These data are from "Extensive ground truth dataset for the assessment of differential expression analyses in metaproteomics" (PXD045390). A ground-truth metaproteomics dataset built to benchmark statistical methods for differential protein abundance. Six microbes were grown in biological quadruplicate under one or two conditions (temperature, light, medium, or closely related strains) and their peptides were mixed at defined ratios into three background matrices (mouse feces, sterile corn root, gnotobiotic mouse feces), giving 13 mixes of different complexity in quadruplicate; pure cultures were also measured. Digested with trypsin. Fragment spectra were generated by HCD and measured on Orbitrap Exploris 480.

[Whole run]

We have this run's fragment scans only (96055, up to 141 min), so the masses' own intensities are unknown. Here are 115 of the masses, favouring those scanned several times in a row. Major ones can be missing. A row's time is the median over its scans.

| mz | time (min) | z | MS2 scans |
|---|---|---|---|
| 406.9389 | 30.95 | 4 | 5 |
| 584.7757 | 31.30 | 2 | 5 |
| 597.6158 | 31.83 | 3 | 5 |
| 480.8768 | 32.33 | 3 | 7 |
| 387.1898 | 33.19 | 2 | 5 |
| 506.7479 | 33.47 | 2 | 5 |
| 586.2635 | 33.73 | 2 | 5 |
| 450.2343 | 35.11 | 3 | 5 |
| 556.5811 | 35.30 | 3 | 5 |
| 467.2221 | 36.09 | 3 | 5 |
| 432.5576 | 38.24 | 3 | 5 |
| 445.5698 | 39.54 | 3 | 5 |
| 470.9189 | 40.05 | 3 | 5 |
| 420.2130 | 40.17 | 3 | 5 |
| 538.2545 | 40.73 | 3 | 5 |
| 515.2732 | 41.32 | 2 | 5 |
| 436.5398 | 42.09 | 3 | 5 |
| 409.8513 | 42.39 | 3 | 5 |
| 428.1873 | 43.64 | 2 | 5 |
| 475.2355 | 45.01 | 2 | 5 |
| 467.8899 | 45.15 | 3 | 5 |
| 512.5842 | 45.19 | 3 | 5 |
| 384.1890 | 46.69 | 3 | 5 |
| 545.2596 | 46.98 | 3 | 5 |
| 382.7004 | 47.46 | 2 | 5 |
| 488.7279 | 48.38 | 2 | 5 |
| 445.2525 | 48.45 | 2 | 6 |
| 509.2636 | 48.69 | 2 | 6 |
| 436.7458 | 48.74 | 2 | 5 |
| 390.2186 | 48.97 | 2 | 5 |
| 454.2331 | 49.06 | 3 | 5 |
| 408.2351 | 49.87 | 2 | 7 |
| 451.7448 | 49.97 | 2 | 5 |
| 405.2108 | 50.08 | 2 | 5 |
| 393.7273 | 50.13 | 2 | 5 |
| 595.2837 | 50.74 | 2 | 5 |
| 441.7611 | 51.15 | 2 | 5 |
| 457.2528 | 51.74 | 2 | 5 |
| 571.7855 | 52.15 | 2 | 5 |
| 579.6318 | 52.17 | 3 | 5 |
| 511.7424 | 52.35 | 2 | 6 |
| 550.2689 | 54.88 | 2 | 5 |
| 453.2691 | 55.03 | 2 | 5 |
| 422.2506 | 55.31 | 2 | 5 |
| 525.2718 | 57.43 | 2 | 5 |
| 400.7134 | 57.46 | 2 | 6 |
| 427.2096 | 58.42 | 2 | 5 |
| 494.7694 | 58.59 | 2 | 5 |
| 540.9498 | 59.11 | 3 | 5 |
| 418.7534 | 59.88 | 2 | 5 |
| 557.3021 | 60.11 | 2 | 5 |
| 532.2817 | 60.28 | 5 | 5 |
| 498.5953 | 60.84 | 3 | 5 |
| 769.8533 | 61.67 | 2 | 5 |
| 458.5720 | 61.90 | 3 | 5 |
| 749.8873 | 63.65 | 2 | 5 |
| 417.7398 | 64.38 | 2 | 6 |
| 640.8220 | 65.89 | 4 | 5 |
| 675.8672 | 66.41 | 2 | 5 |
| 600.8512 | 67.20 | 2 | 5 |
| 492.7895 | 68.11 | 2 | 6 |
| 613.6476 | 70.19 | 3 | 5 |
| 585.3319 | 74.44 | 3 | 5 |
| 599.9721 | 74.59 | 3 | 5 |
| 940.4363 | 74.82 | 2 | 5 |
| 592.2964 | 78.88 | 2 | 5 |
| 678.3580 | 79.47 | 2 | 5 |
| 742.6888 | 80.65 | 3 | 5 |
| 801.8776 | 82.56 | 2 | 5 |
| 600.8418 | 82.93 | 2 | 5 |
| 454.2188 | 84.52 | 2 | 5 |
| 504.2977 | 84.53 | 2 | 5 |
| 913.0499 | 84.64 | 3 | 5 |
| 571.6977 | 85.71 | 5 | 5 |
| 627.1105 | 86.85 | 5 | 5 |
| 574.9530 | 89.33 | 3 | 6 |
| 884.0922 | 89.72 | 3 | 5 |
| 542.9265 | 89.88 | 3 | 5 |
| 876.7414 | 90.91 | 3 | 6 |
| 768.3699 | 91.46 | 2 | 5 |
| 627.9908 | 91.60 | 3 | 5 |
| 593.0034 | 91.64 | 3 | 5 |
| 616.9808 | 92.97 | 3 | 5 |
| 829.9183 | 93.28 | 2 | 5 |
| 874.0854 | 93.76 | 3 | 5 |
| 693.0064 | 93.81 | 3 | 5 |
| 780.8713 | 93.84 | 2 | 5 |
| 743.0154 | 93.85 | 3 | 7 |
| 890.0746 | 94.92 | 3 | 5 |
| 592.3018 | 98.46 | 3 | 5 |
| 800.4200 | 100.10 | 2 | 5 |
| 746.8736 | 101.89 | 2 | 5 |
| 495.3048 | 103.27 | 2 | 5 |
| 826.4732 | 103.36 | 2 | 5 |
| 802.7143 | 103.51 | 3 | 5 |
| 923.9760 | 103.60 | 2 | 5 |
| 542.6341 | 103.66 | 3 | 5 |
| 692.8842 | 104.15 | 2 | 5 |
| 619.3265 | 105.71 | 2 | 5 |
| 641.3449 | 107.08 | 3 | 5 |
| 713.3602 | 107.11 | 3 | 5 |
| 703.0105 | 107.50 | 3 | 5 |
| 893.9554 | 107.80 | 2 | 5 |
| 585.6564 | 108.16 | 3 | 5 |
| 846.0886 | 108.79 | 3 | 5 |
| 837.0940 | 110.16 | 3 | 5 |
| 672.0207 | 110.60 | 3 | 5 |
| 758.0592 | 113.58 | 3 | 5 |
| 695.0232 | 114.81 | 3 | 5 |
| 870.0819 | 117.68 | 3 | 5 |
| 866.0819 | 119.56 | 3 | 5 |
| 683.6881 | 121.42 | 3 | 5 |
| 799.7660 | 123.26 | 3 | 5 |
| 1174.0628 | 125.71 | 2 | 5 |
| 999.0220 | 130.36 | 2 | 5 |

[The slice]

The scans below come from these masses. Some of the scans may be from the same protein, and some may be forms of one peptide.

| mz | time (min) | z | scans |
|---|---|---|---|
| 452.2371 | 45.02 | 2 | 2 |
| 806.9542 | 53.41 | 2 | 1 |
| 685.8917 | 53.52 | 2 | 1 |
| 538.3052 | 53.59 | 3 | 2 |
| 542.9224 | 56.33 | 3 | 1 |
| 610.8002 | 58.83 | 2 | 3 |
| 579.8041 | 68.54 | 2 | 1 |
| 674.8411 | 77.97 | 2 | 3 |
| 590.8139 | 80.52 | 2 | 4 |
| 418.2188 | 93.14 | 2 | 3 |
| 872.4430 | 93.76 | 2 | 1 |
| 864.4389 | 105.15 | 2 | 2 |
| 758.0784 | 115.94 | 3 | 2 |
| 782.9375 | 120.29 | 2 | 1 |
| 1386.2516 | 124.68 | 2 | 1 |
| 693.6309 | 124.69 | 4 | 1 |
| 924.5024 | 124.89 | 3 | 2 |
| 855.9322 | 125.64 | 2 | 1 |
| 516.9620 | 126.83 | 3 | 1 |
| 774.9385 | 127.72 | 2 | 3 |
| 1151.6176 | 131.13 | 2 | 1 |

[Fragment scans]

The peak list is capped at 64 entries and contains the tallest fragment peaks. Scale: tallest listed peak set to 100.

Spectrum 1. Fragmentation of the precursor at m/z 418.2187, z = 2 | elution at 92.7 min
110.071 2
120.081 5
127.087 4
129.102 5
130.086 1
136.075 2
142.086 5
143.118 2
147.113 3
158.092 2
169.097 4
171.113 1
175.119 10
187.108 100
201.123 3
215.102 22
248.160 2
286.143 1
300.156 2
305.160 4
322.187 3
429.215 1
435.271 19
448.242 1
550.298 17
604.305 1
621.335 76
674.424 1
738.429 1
Assignments:
y1	175.119
y2	322.187
y3	435.271
y4	550.298
y5	621.335
b2	215.102
b3	286.143
y1-17	158.092
y2-17	305.160
y5-17	604.305
a2	187.108
int(VA-28)	143.118
int(VA)	171.113
int(ADL)	300.156
F immonium	120.081
Top hit: DVADLFR
Est. probability: 99%
Could also be: none

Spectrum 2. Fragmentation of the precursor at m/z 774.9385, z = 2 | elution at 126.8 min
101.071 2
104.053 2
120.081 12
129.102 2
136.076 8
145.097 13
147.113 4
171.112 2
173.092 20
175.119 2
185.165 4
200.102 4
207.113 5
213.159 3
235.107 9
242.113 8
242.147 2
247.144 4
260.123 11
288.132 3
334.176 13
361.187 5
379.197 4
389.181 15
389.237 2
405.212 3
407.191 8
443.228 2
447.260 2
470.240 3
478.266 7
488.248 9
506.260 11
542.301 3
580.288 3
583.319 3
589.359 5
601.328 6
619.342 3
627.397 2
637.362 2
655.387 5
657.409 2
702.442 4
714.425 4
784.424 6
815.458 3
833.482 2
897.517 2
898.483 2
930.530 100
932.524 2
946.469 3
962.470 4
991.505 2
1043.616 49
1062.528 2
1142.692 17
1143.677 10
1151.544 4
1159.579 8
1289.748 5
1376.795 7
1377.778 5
Assignments:
y1	147.113
y3	389.237
y5	589.359
y6	702.442
y7	833.482
y8	930.530
y9	1043.616
y10	1142.692
y11	1289.748
y12	1376.795
b2	173.092
b3	260.123
b4	407.191
b5	506.260
b6	619.342
y1-18	129.102
y7-18	815.458
b3-18	242.113
b4-18	389.181
b5-18	488.248
b6-18	601.328
a2	145.097
a4	379.197
a5	478.266
int(VL-28)	185.165
int(SF-28)	207.113
int(VL)	213.159
int(SF)	235.107
int(FV)	247.144
int(SFV)	334.176
int(ASFV)	405.212
int(SFVL)	447.260
int(PMLSL)	542.301
int(PMLSLL)	655.387
M immonium	104.053
F immonium	120.081
Top hit: TASFVLPMLSLLEK
Est. probability: 99%
Could also be: none

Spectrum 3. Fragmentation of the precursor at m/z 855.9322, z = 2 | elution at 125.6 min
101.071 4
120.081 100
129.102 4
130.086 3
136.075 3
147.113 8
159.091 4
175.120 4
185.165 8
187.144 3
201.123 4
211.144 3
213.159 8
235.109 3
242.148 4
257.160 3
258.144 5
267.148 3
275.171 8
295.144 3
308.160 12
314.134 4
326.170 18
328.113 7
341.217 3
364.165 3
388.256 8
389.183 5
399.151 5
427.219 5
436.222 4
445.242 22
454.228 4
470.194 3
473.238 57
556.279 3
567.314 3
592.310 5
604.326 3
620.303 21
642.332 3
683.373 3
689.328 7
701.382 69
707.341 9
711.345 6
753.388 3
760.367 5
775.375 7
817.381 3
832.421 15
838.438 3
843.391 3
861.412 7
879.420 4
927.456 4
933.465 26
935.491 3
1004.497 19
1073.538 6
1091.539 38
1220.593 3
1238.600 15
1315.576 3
Assignments:
y1	147.113
y2	275.171
y3	388.256
y5	604.326
y6	701.382
y7	832.421
y8	933.465
y9	1004.497
y10	1091.539
y11	1238.600
b3	326.170
b4	473.238
b5	620.303
b6	707.341
b8	879.420
y1-18	129.102
y1-17	130.086
y2-18	257.160
y2-17	258.144
y6-18	683.373
y10-18	1073.538
y11-18	1220.593
b3-18	308.160
b6-18	689.328
b7-18	760.367
b8-18	861.412
a4	445.242
a5	592.310
int(FS)	235.109
int(IQ)	242.148
int(FF-28)	267.148
int(FF)	295.144
int(PSE)	314.134
int(PSEI)	427.219
Q immonium	101.071
F immonium	120.081
Top hit: [Gln->pyro-Glu]-QTLFFSATMPSEIQK
Est. probability: 90%
Could also be: none

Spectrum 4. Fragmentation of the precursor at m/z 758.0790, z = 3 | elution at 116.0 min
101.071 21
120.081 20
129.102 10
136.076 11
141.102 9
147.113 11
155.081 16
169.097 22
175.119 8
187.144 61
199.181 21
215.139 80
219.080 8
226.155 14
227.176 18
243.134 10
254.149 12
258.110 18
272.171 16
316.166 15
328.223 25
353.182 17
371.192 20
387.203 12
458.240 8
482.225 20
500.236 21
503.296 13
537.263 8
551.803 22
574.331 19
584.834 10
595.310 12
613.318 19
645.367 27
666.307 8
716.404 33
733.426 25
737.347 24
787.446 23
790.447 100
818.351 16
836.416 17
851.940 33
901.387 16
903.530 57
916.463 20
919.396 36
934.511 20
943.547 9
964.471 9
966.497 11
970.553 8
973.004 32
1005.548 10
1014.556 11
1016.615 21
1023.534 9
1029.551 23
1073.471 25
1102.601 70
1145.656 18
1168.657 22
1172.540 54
Assignments:
y1	147.113
y4	537.263
y5	666.307
y6	737.347
y7	836.416
y8	964.471
y15(2+)	851.940
y16(2+)	916.463
y17(2+)	973.004
y18(2+)	1029.551
b2	215.139
b3	328.223
y1-18	129.102
a2	187.144
Q immonium	101.071
F immonium	120.081
Top hit: TLILEPTRELAAQVAENFEK
Est. probability: 99%
Could also be: none
Likely also present: HGIDYTMTPGVPAFAAAASALGR/3 at m/z 758.71, with y1 175.119, y5 503.296, y6 574.331, y7 645.367, y8 716.404, y9 787.446, b7 818.351, b8 919.396, y10 934.511, y11 1005.548, b10 1073.471, y12 1102.601, b11 1172.540

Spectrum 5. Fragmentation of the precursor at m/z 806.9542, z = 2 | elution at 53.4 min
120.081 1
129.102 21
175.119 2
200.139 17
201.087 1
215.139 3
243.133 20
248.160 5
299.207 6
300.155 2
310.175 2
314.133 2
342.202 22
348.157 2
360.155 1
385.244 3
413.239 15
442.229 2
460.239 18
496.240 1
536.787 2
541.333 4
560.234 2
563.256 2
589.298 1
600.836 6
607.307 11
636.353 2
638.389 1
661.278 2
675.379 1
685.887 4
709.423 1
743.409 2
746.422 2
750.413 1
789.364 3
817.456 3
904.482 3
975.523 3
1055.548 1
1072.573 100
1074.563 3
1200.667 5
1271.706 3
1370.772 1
Assignments:
y1	175.119
y6	675.379
y7	746.422
y8	817.456
y9	904.482
y10	975.523
y11	1072.573
y11(2+)	536.787
y12	1200.667
y12(2+)	600.836
y13	1271.706
y13(2+)	636.353
y14	1370.772
y14(2+)	685.887
y15(2+)	750.413
b2	243.133
b3	342.202
b4	413.239
b5	541.333
b6	638.389
b7	709.423
y11-17	1055.548
a2	215.139
a4	385.244
int(AK)	200.139
int(VAK)	299.207
int(EVA)	300.155
Top hit: IEVAKPASAAATVTQR
Est. probability: 99%
Could also be: none

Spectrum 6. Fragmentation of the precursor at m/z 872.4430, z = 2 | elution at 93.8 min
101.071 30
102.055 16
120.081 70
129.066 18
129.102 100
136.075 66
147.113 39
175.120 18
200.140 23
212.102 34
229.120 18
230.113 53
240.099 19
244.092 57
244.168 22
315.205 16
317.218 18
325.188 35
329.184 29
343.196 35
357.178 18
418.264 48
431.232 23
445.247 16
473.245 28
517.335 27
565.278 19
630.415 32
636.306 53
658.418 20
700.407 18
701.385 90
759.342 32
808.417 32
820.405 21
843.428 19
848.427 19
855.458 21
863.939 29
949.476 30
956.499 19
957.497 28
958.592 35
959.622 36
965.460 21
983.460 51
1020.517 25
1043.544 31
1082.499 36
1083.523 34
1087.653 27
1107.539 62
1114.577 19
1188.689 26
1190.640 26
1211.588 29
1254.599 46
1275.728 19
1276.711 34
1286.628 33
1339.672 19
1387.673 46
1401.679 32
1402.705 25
Assignments:
y1	147.113
y6	701.385
y7	848.427
y8	949.476
y9	1020.517
y10	1107.539
y11	1254.599
y12	1401.679
y14(2+)	808.417
b2	230.113
b3	343.196
y1-18	129.102
y10-64	1043.544
b2-18	212.102
b3-18	325.188
b4-17	473.245
a1	101.071
a3	315.205
E immonium	102.055
F immonium	120.081
Top hit: QTLFFSATM[Oxidation]PSEIQK
Est. probability: 90%
Could also be: none
Likely also present: AIHQDAPSYVEQSTESQILVTGIK/3 at m/z 872.12, with y3 317.218, y5 517.335, b5 565.278, y9 958.592, b9 983.460, y11 1188.689, y12 1275.728

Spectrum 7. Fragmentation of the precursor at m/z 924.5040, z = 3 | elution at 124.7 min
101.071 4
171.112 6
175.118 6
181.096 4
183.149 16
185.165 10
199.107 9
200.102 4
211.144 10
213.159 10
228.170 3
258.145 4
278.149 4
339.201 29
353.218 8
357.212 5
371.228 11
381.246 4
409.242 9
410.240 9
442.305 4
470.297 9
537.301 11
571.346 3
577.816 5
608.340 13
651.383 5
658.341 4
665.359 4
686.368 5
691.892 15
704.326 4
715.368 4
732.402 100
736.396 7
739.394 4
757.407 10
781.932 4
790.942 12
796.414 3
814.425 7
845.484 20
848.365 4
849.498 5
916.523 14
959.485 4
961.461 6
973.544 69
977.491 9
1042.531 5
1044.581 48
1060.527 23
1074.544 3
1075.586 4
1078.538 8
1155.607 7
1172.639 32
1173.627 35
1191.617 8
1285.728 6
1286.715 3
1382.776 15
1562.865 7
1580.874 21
Assignments:
y1	175.118
y6	732.402
y7	845.484
y8	916.523
y9	973.544
y10	1044.581
y11	1172.639
y12	1285.728
y13	1382.776
y13(2+)	691.892
y15	1580.874
y15(2+)	790.942
b2	213.159
b4	371.228
b5	470.297
b6	571.346
b7	686.368
b8	757.407
b9	814.425
b10	977.491
b11	1078.538
b12	1191.617
y6-17	715.368
y11-17	1155.607
y11-18(2+)	577.816
y15-18	1562.865
y15-18(2+)	781.932
b4-18	353.218
b8-18	739.394
b9-18	796.414
b10-18	959.485
b11-18	1060.527
a2	185.165
int(AV)	171.112
int(PT-18)	181.096
int(IP-28)	183.149
int(PT)	199.107
int(QA)	200.102
int(IP)	211.144
int(SAV)	258.145
int(PIQ)	339.201
int(IPTP)	409.242
int(PIQA)	410.240
int(PTPIQ)	537.301
int(PTPIQA)	608.340
Q immonium	101.071
Top hit: VLSAVTDAGYTIPTPIQAGAIPFALER
Est. probability: 99%
Could also be: none

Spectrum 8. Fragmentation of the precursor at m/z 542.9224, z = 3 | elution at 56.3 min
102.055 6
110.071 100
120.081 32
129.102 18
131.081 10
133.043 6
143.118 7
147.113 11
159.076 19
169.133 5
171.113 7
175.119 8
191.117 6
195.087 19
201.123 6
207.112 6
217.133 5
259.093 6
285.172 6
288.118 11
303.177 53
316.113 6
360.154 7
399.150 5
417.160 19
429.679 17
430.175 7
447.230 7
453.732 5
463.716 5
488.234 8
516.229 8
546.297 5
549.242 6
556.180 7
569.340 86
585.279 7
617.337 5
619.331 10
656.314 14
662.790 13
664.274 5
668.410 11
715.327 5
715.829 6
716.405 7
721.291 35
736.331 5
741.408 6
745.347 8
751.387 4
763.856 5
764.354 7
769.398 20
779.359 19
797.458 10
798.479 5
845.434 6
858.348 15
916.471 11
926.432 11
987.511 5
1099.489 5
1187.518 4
Assignments:
y1	175.119
y2	303.177
y4	549.242
y5	664.274
y6	721.291
y7	858.348
y7(2+)	429.679
y10	1099.489
y14(2+)	745.347
b2	195.087
b6	585.279
b7	656.314
b8	769.398
b9(2+)	453.732
b13(2+)	662.790
b8-18	751.387
a8	741.408
H immonium	110.071
F immonium	120.081
Top hit: HGFSVGALHGDMDQR
Est. probability: 99%
Could also be: none
Likely also present: TGEEVPISPR/2 at m/z 542.79, with b2 159.076, b3 288.118, b4 417.160, b5 516.229, y5 569.340, y6 668.410

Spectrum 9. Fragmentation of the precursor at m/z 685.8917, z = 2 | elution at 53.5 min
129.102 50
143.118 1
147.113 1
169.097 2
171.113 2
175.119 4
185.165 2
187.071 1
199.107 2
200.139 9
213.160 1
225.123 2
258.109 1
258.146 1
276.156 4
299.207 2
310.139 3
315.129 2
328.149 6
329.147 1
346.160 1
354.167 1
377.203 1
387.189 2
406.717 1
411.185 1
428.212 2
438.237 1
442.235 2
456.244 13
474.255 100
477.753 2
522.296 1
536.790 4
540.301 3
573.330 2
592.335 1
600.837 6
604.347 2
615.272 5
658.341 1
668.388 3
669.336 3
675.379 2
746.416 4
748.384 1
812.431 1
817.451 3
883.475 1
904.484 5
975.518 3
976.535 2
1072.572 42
Compared with scan 5, the neutral mass is about 242.12 Da lighter. Shared peaks include that scan's y6, y7, y8, y9, y10, y11, y11(2+) and y12(2+). Shifted by that mass: scan 5's b4 to 171.113 (b2 here), b5 to 299.207 (b3 here).
Assignments:
y1	175.119
y5	604.347
y6	675.379
y7	746.416
y8	817.451
y9	904.484
y10	975.518
y11	1072.572
y11(2+)	536.790
y12(2+)	600.837
b2	171.113
b3	299.207
a2	143.118
Top hit: VAKPASAAATVTQR
Est. probability: 99%
Could also be: none

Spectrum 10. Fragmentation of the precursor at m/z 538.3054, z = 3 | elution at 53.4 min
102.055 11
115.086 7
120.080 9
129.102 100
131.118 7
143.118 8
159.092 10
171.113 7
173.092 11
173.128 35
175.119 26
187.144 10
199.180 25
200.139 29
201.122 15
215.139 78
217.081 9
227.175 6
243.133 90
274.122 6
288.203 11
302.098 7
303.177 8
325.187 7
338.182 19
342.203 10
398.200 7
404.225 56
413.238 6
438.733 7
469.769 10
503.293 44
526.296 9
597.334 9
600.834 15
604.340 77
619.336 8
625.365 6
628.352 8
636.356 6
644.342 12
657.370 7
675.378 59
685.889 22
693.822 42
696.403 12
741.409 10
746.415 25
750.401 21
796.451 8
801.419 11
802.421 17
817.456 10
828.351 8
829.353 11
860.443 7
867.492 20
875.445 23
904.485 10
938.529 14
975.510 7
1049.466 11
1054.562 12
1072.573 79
Same neutral mass as scan 5, in a different charge state and at about the same time. Shared peaks include scan 5's y6, y7, y8, y9, y11, y12(2+), y13(2+) and y14(2+).
Assignments:
y1	175.119
y2	303.177
y3	404.225
y4	503.293
y5	604.340
y6	675.378
y7	746.415
y8	817.456
y9	904.485
y11	1072.573
y12(2+)	600.834
y13(2+)	636.356
y14(2+)	685.889
b2	243.133
b3	342.203
b4	413.238
b8	796.451
b9	867.492
b10	938.529
b10(2+)	469.769
y6-18	657.370
y11-18	1054.562
y15-18(2+)	741.409
a2	215.139
int(VA-28)	143.118
int(VA)	171.113
int(AT)	173.092
int(TV-28)	173.128
int(AK)	200.139
int(TV)	201.122
int(PASAA)	398.200
E immonium	102.055
Top hit: IEVAKPASAAATVTQR
Est. probability: 99%
Could also be: none

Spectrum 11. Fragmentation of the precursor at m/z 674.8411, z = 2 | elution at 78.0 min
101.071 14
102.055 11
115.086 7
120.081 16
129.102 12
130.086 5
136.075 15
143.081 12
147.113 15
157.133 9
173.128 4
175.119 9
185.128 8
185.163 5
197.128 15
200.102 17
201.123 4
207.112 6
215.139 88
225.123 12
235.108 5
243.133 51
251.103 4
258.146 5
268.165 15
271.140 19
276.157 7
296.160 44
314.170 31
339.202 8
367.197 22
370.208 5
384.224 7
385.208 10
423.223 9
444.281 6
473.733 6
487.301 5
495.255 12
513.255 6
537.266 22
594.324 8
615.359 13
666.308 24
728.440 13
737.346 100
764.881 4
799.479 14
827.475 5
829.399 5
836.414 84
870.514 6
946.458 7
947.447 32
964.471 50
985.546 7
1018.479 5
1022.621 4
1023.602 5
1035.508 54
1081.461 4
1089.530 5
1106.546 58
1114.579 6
Compared with scan 4, this peptide measures about 923.55 Da lighter. Recurring here: scan 4's y1, y4, y5, y6, y7 and y8.
Assignments:
y1	147.113
y2	276.157
y3	423.223
y4	537.266
y5	666.308
y6	737.346
y7	836.414
y8	964.471
y9	1035.508
y10	1106.546
b2	243.133
b3	314.170
b4	385.208
y1-18	129.102
y1-17	130.086
y2-18	258.146
y8-18	946.458
y8-17	947.447
y8-18(2+)	473.733
y9-17	1018.479
b2-18	225.123
b3-18	296.160
b4-18	367.197
b5-18	495.255
b6-18	594.324
a1	102.055
a2	215.139
int(AA-28)	115.086
int(AA)	143.081
int(LA-28)	157.133
int(LA)	185.128
int(AQ)	200.102
int(AAQ)	271.140
int(AAQV)	370.208
int(LAAQ)	384.224
Q immonium	101.071
F immonium	120.081
Top hit: ELAAQVAENFEK
Est. probability: 99%
Could also be: none
Likely also present: FSEDAAIQAGLAR/2 at m/z 674.85, with y1 175.119, b2 235.108, y5 487.301, y6 615.359, y7 728.440, y8 799.479, y9 870.514, y10 985.546, y11 1114.579

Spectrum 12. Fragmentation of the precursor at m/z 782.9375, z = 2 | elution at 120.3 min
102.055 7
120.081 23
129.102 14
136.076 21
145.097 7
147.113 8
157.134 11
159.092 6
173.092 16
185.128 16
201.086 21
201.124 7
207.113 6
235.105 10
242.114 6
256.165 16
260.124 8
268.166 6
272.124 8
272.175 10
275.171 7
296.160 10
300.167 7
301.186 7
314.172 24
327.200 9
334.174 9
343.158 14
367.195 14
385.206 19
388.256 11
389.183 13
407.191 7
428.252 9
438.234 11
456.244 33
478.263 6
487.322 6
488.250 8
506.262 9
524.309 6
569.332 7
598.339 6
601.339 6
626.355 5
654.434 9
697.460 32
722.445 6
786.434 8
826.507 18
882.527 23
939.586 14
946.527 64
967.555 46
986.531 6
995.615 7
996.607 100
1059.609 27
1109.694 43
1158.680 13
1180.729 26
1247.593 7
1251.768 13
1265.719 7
Relative to scan 2, the neutral mass is about 16.00 Da heavier. Shared peaks include that scan's b2, b3, b4, b5 and y1. Moved by the same mass: that scan's y8 to 946.527, y9 to 1059.609, y10 to 1158.680.
Assignments:
y1	147.113
y8	946.527
y9	1059.609
y10	1158.680
b2	173.092
b3	260.124
b4	407.191
b5	506.262
y1-18	129.102
y8-64	882.527
y9-64	995.615
b3-18	242.114
b4-18	389.183
b5-18	488.250
b6-18	601.339
a2	145.097
a5	478.263
int(SFV)	334.174
E immonium	102.055
F immonium	120.081
Top hit: TASFVLPM[Oxidation]LSLLEK
Est. probability: 90%
Could also be: none

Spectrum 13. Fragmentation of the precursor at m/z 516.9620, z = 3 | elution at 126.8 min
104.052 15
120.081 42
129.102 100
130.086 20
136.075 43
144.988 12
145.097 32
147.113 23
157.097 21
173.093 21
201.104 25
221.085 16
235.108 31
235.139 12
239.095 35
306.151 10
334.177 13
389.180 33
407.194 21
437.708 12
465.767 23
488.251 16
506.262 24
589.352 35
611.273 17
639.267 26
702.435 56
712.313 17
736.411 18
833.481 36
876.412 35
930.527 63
The same neutral mass as scan 2, at another charge and at about the same time. The peaks in common include scan 2's b2, b4, b5, y1, y5, y6, y7 and y8.
Assignments:
y1	147.113
y5	589.352
y6	702.435
y7	833.481
y8	930.527
y8(2+)	465.767
b2	173.093
b4	407.194
b5	506.262
y1-18	129.102
y1-17	130.086
b4-18	389.180
b5-18	488.251
a2	145.097
int(SF)	235.108
int(SFV)	334.177
M immonium	104.052
F immonium	120.081
Top hit: TASFVLPMLSLLEK
Est. probability: 99%
Could also be: none

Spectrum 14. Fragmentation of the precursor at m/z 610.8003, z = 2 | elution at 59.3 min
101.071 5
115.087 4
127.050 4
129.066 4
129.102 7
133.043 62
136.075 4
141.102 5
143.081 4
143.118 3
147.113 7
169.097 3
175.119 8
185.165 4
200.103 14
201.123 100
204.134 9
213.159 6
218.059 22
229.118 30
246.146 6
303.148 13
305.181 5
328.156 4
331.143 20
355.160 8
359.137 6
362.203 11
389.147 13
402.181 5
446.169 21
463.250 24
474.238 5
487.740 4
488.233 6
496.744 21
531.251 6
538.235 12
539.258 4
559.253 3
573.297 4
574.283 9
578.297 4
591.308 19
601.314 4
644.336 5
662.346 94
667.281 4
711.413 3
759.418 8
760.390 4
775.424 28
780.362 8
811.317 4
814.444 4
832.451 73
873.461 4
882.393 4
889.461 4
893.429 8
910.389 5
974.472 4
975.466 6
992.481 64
Assignments:
y1	147.113
y2	204.134
y3	305.181
y4	362.203
y5	463.250
y6	591.308
y7	662.346
y8	775.424
y9	832.451
y10	992.481
y10(2+)	496.744
b2	229.118
b3	389.147
b4	446.169
b5	559.253
y1-18	129.102
y6-18	573.297
y6-17	574.283
y7-18	644.336
y9-18	814.444
y10-18	974.472
y10-18(2+)	487.740
y10-17(2+)	488.233
a2	201.123
int(AQ)	200.103
int(C[Carbamidomethyl]G)	218.059
int(IC[Carbamidomethyl]G)	331.143
int(C[Carbamidomethyl]GIA)	402.181
Q immonium	101.071
C(cam) immonium	133.043
Top hit: DIC[Carbamidomethyl]GIAQTGTGK
Est. probability: 99%
Could also be: none

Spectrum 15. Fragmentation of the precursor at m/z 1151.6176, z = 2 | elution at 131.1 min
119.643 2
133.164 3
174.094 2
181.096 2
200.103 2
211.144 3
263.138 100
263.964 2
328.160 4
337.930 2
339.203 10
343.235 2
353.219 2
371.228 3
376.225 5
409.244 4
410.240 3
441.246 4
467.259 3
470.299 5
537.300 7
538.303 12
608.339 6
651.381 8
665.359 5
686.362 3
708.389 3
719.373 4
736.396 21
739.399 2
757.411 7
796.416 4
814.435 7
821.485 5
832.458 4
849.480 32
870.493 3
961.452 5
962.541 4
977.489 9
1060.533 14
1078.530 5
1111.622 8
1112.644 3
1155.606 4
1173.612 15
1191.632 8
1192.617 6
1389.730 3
Against scan 7, the neutral mass is about 469.27 Da lighter. Recurring here: scan 7's b4, b5, b7, b8, b9, b10, b11 and b12. Moved by the same mass: scan 7's y6 to 263.138 (y2 here), y7 to 376.225 (y3 here), y15 to 1111.622 (y11 here).
Assignments:
y2	263.138
y3	376.225
y11	1111.622
b4	371.228
b5	470.299
b7	686.362
b8	757.411
b9	814.435
b10	977.489
b11	1078.530
b12	1191.632
b14	1389.730
b4-18	353.219
b8-18	739.399
b9-18	796.416
b11-18	1060.533
b12-18	1173.612
a4	343.235
int(QA)	200.103
int(IP)	211.144
int(QAGA)	328.160
int(PIQ)	339.203
int(IPTP)	409.244
int(PIQA)	410.240
int(PIQAGA)	538.303
int(PTPIQA)	608.339
Top hit: VLSAVTDAGYTIPTPIQAGAIPF
Est. probability: 99%
Could also be: none

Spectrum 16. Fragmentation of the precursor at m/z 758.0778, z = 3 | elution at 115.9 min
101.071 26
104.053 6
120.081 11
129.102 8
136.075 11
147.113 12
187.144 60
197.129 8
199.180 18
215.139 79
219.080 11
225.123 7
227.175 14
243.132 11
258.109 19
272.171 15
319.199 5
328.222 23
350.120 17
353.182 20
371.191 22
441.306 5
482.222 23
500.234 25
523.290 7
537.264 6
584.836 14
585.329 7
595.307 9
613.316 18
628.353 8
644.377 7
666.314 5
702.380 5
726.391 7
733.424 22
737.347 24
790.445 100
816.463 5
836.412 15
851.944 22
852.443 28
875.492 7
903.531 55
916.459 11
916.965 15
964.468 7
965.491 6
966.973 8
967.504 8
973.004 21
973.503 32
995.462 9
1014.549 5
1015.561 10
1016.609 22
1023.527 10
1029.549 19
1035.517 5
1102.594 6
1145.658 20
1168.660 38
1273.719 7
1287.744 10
The same precursor as scan 4 and at about the same time. The peaks in common include that scan's y5, y6, y7, y8, y15(2+), y16(2+), y17(2+) and y18(2+).
Assignments:
y1	147.113
y4	537.264
y5	666.314
y6	737.347
y7	836.412
y8	964.468
y9	1035.517
y15(2+)	851.944
y16(2+)	916.459
y17(2+)	973.004
y18(2+)	1029.549
b2	215.139
b3	328.222
b4	441.306
y1-18	129.102
b2-18	197.129
a2	187.144
Q immonium	101.071
F immonium	120.081
y15(2+) 13C	852.443
y16(2+) 13C	916.965
y17(2+) 13C	973.503
Top hit: TLILEPTRELAAQVAENFEK
Est. probability: 99%
Could also be: none
Likely also present: EIQELIGPLGFTAK/2 at m/z 758.42, with b2 243.132, y3 319.199, b3 371.191, b4 500.234, y5 523.290, b5 613.316, y7 733.424, y8 790.445, y9 903.531, y10 1016.609, y11 1145.658, y12 1273.719

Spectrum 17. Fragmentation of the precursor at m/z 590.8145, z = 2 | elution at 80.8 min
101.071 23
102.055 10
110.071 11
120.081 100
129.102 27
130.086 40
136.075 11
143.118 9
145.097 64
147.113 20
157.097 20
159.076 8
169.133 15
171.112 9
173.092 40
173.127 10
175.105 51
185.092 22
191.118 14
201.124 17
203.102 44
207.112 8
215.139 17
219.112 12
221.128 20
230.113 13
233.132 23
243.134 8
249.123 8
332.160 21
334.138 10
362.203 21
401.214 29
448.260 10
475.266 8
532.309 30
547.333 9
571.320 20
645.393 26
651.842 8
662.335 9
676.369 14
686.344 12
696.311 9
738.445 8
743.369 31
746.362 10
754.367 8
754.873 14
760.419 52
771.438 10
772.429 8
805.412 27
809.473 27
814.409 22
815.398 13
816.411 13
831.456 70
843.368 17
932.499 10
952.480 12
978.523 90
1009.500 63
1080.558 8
Assignments:
y1	147.113
y3	362.203
y5	532.309
y6	645.393
y7	760.419
y8	831.456
y9	978.523
b2	203.102
y1-18	129.102
y1-17	130.086
b2-18	185.092
b3-18	332.160
a2	175.105
int(LG-28)	143.118
int(LG)	171.112
int(LS-28)	173.127
int(FA-28)	191.118
int(LS)	201.124
int(FA)	219.112
int(TF-28)	221.128
int(TF)	249.123
int(FAD)	334.138
Q immonium	101.071
F immonium	120.081
Top hit: TTFADLGLSQK
Est. probability: 99%
Could also be: none

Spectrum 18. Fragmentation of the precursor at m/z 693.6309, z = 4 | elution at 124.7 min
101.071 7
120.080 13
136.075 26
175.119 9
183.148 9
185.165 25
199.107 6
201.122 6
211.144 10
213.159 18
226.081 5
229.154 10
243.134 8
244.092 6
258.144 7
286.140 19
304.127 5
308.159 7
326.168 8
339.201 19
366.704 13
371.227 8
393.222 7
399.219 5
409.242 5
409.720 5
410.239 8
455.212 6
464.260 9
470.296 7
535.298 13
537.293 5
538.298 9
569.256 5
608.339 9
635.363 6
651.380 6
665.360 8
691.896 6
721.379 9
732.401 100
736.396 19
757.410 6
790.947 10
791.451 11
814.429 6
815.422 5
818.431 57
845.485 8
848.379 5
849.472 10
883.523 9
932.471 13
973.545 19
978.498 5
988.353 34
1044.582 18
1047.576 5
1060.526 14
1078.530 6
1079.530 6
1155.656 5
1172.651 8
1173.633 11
The same neutral mass as scan 7, at another charge and at about the same time. Shared peaks include that scan's y1, y6, y7, y9, y10, y11, y13(2+) and y15(2+).
Assignments:
y1	175.119
y6	732.401
y6(2+)	366.704
y7	845.485
y9	973.545
y10	1044.582
y11	1172.651
y13(2+)	691.896
y15(2+)	790.947
b2	213.159
b4	371.227
b5	470.296
b8	757.410
b9	814.429
b11	1078.530
b11-18	1060.526
a2	185.165
int(IP-28)	183.148
int(PT)	199.107
int(LS)	201.122
int(IP)	211.144
int(LE)	243.134
int(DAG)	244.092
int(SAV)	258.144
int(PIQ)	339.201
int(IPTP)	409.242
int(PIQA)	410.239
int(PIQAGA)	538.298
int(PTPIQA)	608.339
Q immonium	101.071
F immonium	120.080
Y immonium	136.075
y15(2+) 13C	791.451
b11 13C	1079.530
Top hit: VLSAVTDAGYTIPTPIQAGAIPFALER
Est. probability: 99%
Could also be: none

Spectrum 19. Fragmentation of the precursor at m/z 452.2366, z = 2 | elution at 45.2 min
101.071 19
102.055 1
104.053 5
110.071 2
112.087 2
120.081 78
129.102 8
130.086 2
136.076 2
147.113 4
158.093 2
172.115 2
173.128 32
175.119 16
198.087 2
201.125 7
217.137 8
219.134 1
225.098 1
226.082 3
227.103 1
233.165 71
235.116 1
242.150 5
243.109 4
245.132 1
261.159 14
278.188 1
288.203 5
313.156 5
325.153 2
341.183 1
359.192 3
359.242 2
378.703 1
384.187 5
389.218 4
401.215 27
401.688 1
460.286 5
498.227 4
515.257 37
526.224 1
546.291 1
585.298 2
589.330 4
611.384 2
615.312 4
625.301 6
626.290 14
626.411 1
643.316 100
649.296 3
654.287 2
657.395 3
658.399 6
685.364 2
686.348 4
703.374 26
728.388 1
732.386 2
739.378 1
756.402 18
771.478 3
Assignments:
y1	175.119
y3	401.215
y4	515.257
y5	643.316
y6	756.402
y6(2+)	378.703
b2	261.159
b3	389.218
y1-17	158.093
y3-17	384.187
y4-17	498.227
y5-18	625.301
y5-17	626.290
y5-18(2+)	313.156
y6-17	739.378
a2	233.165
int(PE)	227.103
int(LQ)	242.150
int(QN)	243.109
Q immonium	101.071
E immonium	102.055
R-17 immonium	112.087
F immonium	120.081
Top hit: FLQNPER
Est. probability: 99%
Could also be: none
Likely also present: SINETLAR/2 at m/z 452.25, with b2 201.125, y3 359.242, y4 460.286, y5 589.330, y6 703.374

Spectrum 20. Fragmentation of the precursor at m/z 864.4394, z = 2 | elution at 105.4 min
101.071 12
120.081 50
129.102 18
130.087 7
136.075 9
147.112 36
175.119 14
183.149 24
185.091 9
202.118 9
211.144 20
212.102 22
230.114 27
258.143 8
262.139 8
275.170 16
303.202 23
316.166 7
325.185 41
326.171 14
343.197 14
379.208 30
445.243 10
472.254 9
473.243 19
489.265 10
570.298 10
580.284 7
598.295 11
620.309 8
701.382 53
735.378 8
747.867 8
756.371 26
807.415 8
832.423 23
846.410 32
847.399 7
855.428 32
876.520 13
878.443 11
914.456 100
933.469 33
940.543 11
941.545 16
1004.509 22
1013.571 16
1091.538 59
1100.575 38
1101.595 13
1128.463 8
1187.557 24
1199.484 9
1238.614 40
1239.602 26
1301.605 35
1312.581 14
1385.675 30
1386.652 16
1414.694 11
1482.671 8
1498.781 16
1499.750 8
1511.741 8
Compared with scan 6, this peptide measures about 16.01 Da lighter. The peaks in common include that scan's b2, b3, y1 and y6. Shifted by that mass: scan 6's y7 to 832.423, y8 to 933.469, y9 to 1004.509, y10 to 1091.538, y11 to 1238.614.
Assignments:
y1	147.112
y2	275.170
y6	701.382
y7	832.423
y8	933.469
y9	1004.509
y10	1091.538
y11	1238.614
y12	1385.675
b2	230.114
b3	343.197
y1-18	129.102
y1-17	130.087
y2-17	258.143
b2-18	212.102
b3-18	325.185
b3-17	326.171
b4-18	472.254
b4-17	473.243
b5-17	620.309
b8-18	878.443
a1	101.071
a2	202.118
parent-18(2+)	855.428
int(PS)	185.091
F immonium	120.081
Top hit: QTLFFSATMPSEIQK
Est. probability: 99%
Could also be: none
Likely also present: FAPLNSWPDNVNLDK/2 at m/z 865.43, with y2 262.139, b3 316.166, y4 489.265, y8 914.456, y11 1301.605, y12 1414.694, y13 1511.741

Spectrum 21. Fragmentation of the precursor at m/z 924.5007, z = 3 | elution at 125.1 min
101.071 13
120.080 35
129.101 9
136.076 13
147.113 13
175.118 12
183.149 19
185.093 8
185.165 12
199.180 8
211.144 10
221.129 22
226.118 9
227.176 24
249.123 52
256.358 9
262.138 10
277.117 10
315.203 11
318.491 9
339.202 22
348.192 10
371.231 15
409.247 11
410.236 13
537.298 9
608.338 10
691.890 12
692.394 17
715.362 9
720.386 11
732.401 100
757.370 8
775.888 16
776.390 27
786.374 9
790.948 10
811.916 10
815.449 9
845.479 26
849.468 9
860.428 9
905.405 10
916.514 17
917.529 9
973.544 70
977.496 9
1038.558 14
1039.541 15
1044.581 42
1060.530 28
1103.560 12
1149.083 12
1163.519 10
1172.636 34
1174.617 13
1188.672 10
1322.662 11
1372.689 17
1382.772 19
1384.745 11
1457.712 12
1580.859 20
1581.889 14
The same precursor as scan 7 and at about the same time. The peaks in common include scan 7's y8, y9, y10, y11, y13, y13(2+), y15 and y15(2+).
Assignments:
y1	175.118
y6	732.401
y7	845.479
y8	916.514
y9	973.544
y10	1044.581
y11	1172.636
y13	1382.772
y13(2+)	691.890
y15	1580.859
y15(2+)	790.948
b4	371.231
b10	977.496
b11-18	1060.530
a2	185.165
int(IP-28)	183.149
int(IP)	211.144
int(PIQ)	339.202
int(PIQA)	410.236
int(PTPIQ)	537.298
int(PTPIQA)	608.338
Q immonium	101.071
F immonium	120.080
Y immonium	136.076
y13(2+) 13C	692.394
Top hit: VLSAVTDAGYTIPTPIQAGAIPFALER
Est. probability: 90%
Could also be: none

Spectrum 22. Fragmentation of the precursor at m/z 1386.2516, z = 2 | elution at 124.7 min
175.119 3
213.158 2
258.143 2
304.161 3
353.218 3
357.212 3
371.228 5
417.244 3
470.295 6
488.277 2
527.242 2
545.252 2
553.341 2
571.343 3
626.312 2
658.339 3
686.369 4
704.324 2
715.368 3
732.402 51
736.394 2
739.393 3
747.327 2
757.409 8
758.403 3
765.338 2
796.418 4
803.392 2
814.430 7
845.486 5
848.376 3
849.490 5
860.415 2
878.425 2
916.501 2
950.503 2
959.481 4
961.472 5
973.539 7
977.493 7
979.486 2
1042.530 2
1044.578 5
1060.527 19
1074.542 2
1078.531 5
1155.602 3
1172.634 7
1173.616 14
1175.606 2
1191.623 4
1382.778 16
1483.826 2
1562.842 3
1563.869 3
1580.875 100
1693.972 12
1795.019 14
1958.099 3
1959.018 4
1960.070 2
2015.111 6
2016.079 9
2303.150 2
The same neutral mass as scan 7, at another charge and at about the same time. Recurring here: scan 7's y1, y6, y7, y9, y10, y11, y13 and y15.
Assignments:
y1	175.119
y2	304.161
y3	417.244
y4	488.277
y6	732.402
y7	845.486
y9	973.539
y10	1044.578
y11	1172.634
y13	1382.778
y14	1483.826
y15	1580.875
y16	1693.972
y17	1795.019
y19	2015.111
b2	213.158
b4	371.228
b5	470.295
b6	571.343
b7	686.369
b8	757.409
b9	814.430
b10	977.493
b11	1078.531
b12	1191.623
y6-17	715.368
y11-17	1155.602
y15-17	1563.869
b4-18	353.218
b6-18	553.341
b8-18	739.393
b9-18	796.418
b10-18	959.481
b11-18	1060.527
b12-18	1173.616
int(SAV)	258.143
Top hit: VLSAVTDAGYTIPTPIQAGAIPFALER
Est. probability: 99%
Could also be: none

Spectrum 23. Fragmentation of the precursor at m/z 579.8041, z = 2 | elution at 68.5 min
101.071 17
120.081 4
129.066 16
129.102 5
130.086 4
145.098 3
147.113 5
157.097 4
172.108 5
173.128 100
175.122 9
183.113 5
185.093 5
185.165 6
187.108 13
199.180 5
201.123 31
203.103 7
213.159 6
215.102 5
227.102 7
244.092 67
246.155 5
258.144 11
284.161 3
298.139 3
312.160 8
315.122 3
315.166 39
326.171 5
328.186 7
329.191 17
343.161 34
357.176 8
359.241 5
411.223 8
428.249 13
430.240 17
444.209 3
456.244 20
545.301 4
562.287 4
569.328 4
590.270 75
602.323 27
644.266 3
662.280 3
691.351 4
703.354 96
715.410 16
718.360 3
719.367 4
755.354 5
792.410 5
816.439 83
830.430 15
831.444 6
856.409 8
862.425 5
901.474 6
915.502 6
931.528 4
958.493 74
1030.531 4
Assignments:
y3	329.191
y4	430.240
y5	590.270
y6	703.354
y7	816.439
y8	915.502
y9	1030.531
b2	129.066
b3	244.092
b4	343.161
b5	456.244
b6	569.328
a2	101.071
a4	315.166
a5	428.249
int(VL-28)	185.165
int(DV-28)	187.108
int(VL)	213.159
int(DV)	215.102
int(DVL)	328.186
Top hit: GADVLIC[Carbamidomethyl]TPGR
Est. probability: 90%
Could also be: none
Likely also present: TVGADLGADAIR/2 at m/z 579.81, with b2 201.123, b3 258.144, y3 359.241, b5 444.209, y5 545.301, y6 602.323, y7 715.410, y8 830.430, y9 901.474, y10 958.493

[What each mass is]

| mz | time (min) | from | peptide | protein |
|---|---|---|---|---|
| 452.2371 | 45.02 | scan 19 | FLQNPER | DEAD-box ATP-dependent RNA helicase RhpA (A0A8G2J775) |
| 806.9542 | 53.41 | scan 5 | IEVAKPASAAATVTQR | DEAD-box ATP-dependent RNA helicase RhpA (A0A8G2J775) |
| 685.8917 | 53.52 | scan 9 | VAKPASAAATVTQR | DEAD-box ATP-dependent RNA helicase RhpA (A0A8G2J775) |
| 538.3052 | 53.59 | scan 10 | IEVAKPASAAATVTQR | DEAD-box ATP-dependent RNA helicase RhpA (A0A8G2J775) |
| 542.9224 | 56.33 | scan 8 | HGFSVGALHGDMDQR | DEAD-box ATP-dependent RNA helicase RhpA (A0A8G2J775) |
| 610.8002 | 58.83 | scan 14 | DIC[Carbamidomethyl]GIAQTGTGK | DEAD-box ATP-dependent RNA helicase RhpA (A0A8G2J775) |
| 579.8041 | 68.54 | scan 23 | GADVLIC[Carbamidomethyl]TPGR | DEAD-box ATP-dependent RNA helicase RhpA (A0A8G2J775) |
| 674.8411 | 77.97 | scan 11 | ELAAQVAENFEK | DEAD-box ATP-dependent RNA helicase RhpA (A0A8G2J775) |
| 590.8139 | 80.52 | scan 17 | TTFADLGLSQK | DEAD-box ATP-dependent RNA helicase RhpA (A0A8G2J775) |
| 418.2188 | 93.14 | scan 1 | DVADLFR | DEAD-box ATP-dependent RNA helicase RhpA (A0A8G2J775) |
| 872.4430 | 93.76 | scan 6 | QTLFFSATM[Oxidation]PSEIQK | DEAD-box ATP-dependent RNA helicase RhpA (A0A8G2J775) |
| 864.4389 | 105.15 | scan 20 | QTLFFSATMPSEIQK | DEAD-box ATP-dependent RNA helicase RhpA (A0A8G2J775) |
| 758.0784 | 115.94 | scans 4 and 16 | TLILEPTRELAAQVAENFEK | DEAD-box ATP-dependent RNA helicase RhpA (A0A8G2J775) |
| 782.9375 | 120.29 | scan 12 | TASFVLPM[Oxidation]LSLLEK | DEAD-box ATP-dependent RNA helicase RhpA (A0A8G2J775) |
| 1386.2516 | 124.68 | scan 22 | VLSAVTDAGYTIPTPIQAGAIPFALER | DEAD-box ATP-dependent RNA helicase RhpA (A0A8G2J775) |
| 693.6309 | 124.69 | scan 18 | VLSAVTDAGYTIPTPIQAGAIPFALER | DEAD-box ATP-dependent RNA helicase RhpA (A0A8G2J775) |
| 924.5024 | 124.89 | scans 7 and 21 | VLSAVTDAGYTIPTPIQAGAIPFALER | DEAD-box ATP-dependent RNA helicase RhpA (A0A8G2J775) |
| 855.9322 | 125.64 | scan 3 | [Gln->pyro-Glu]-QTLFFSATMPSEIQK | DEAD-box ATP-dependent RNA helicase RhpA (A0A8G2J775) |
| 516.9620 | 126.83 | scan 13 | TASFVLPMLSLLEK | DEAD-box ATP-dependent RNA helicase RhpA (A0A8G2J775) |
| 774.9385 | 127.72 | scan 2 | TASFVLPMLSLLEK | DEAD-box ATP-dependent RNA helicase RhpA (A0A8G2J775) |
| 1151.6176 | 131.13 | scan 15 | VLSAVTDAGYTIPTPIQAGAIPF | DEAD-box ATP-dependent RNA helicase RhpA (A0A8G2J775) |

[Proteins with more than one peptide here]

- Scans 1, 2, 3, 4, 5, 6, 7, 8, 9, 10, 11, 12, 13, 14, 15, 16, 17, 18, 19, 20, 21, 22 and 23: 14 peptides of DEAD-box ATP-dependent RNA helicase RhpA (E0H31_03465, A0A8G2J775, Rhizobium leguminosarum). These scans cover residues 8-45, 47-72, 82-101, 129-139, 186-200, 205-227, 264-270 and 275-289 of its 521 residues.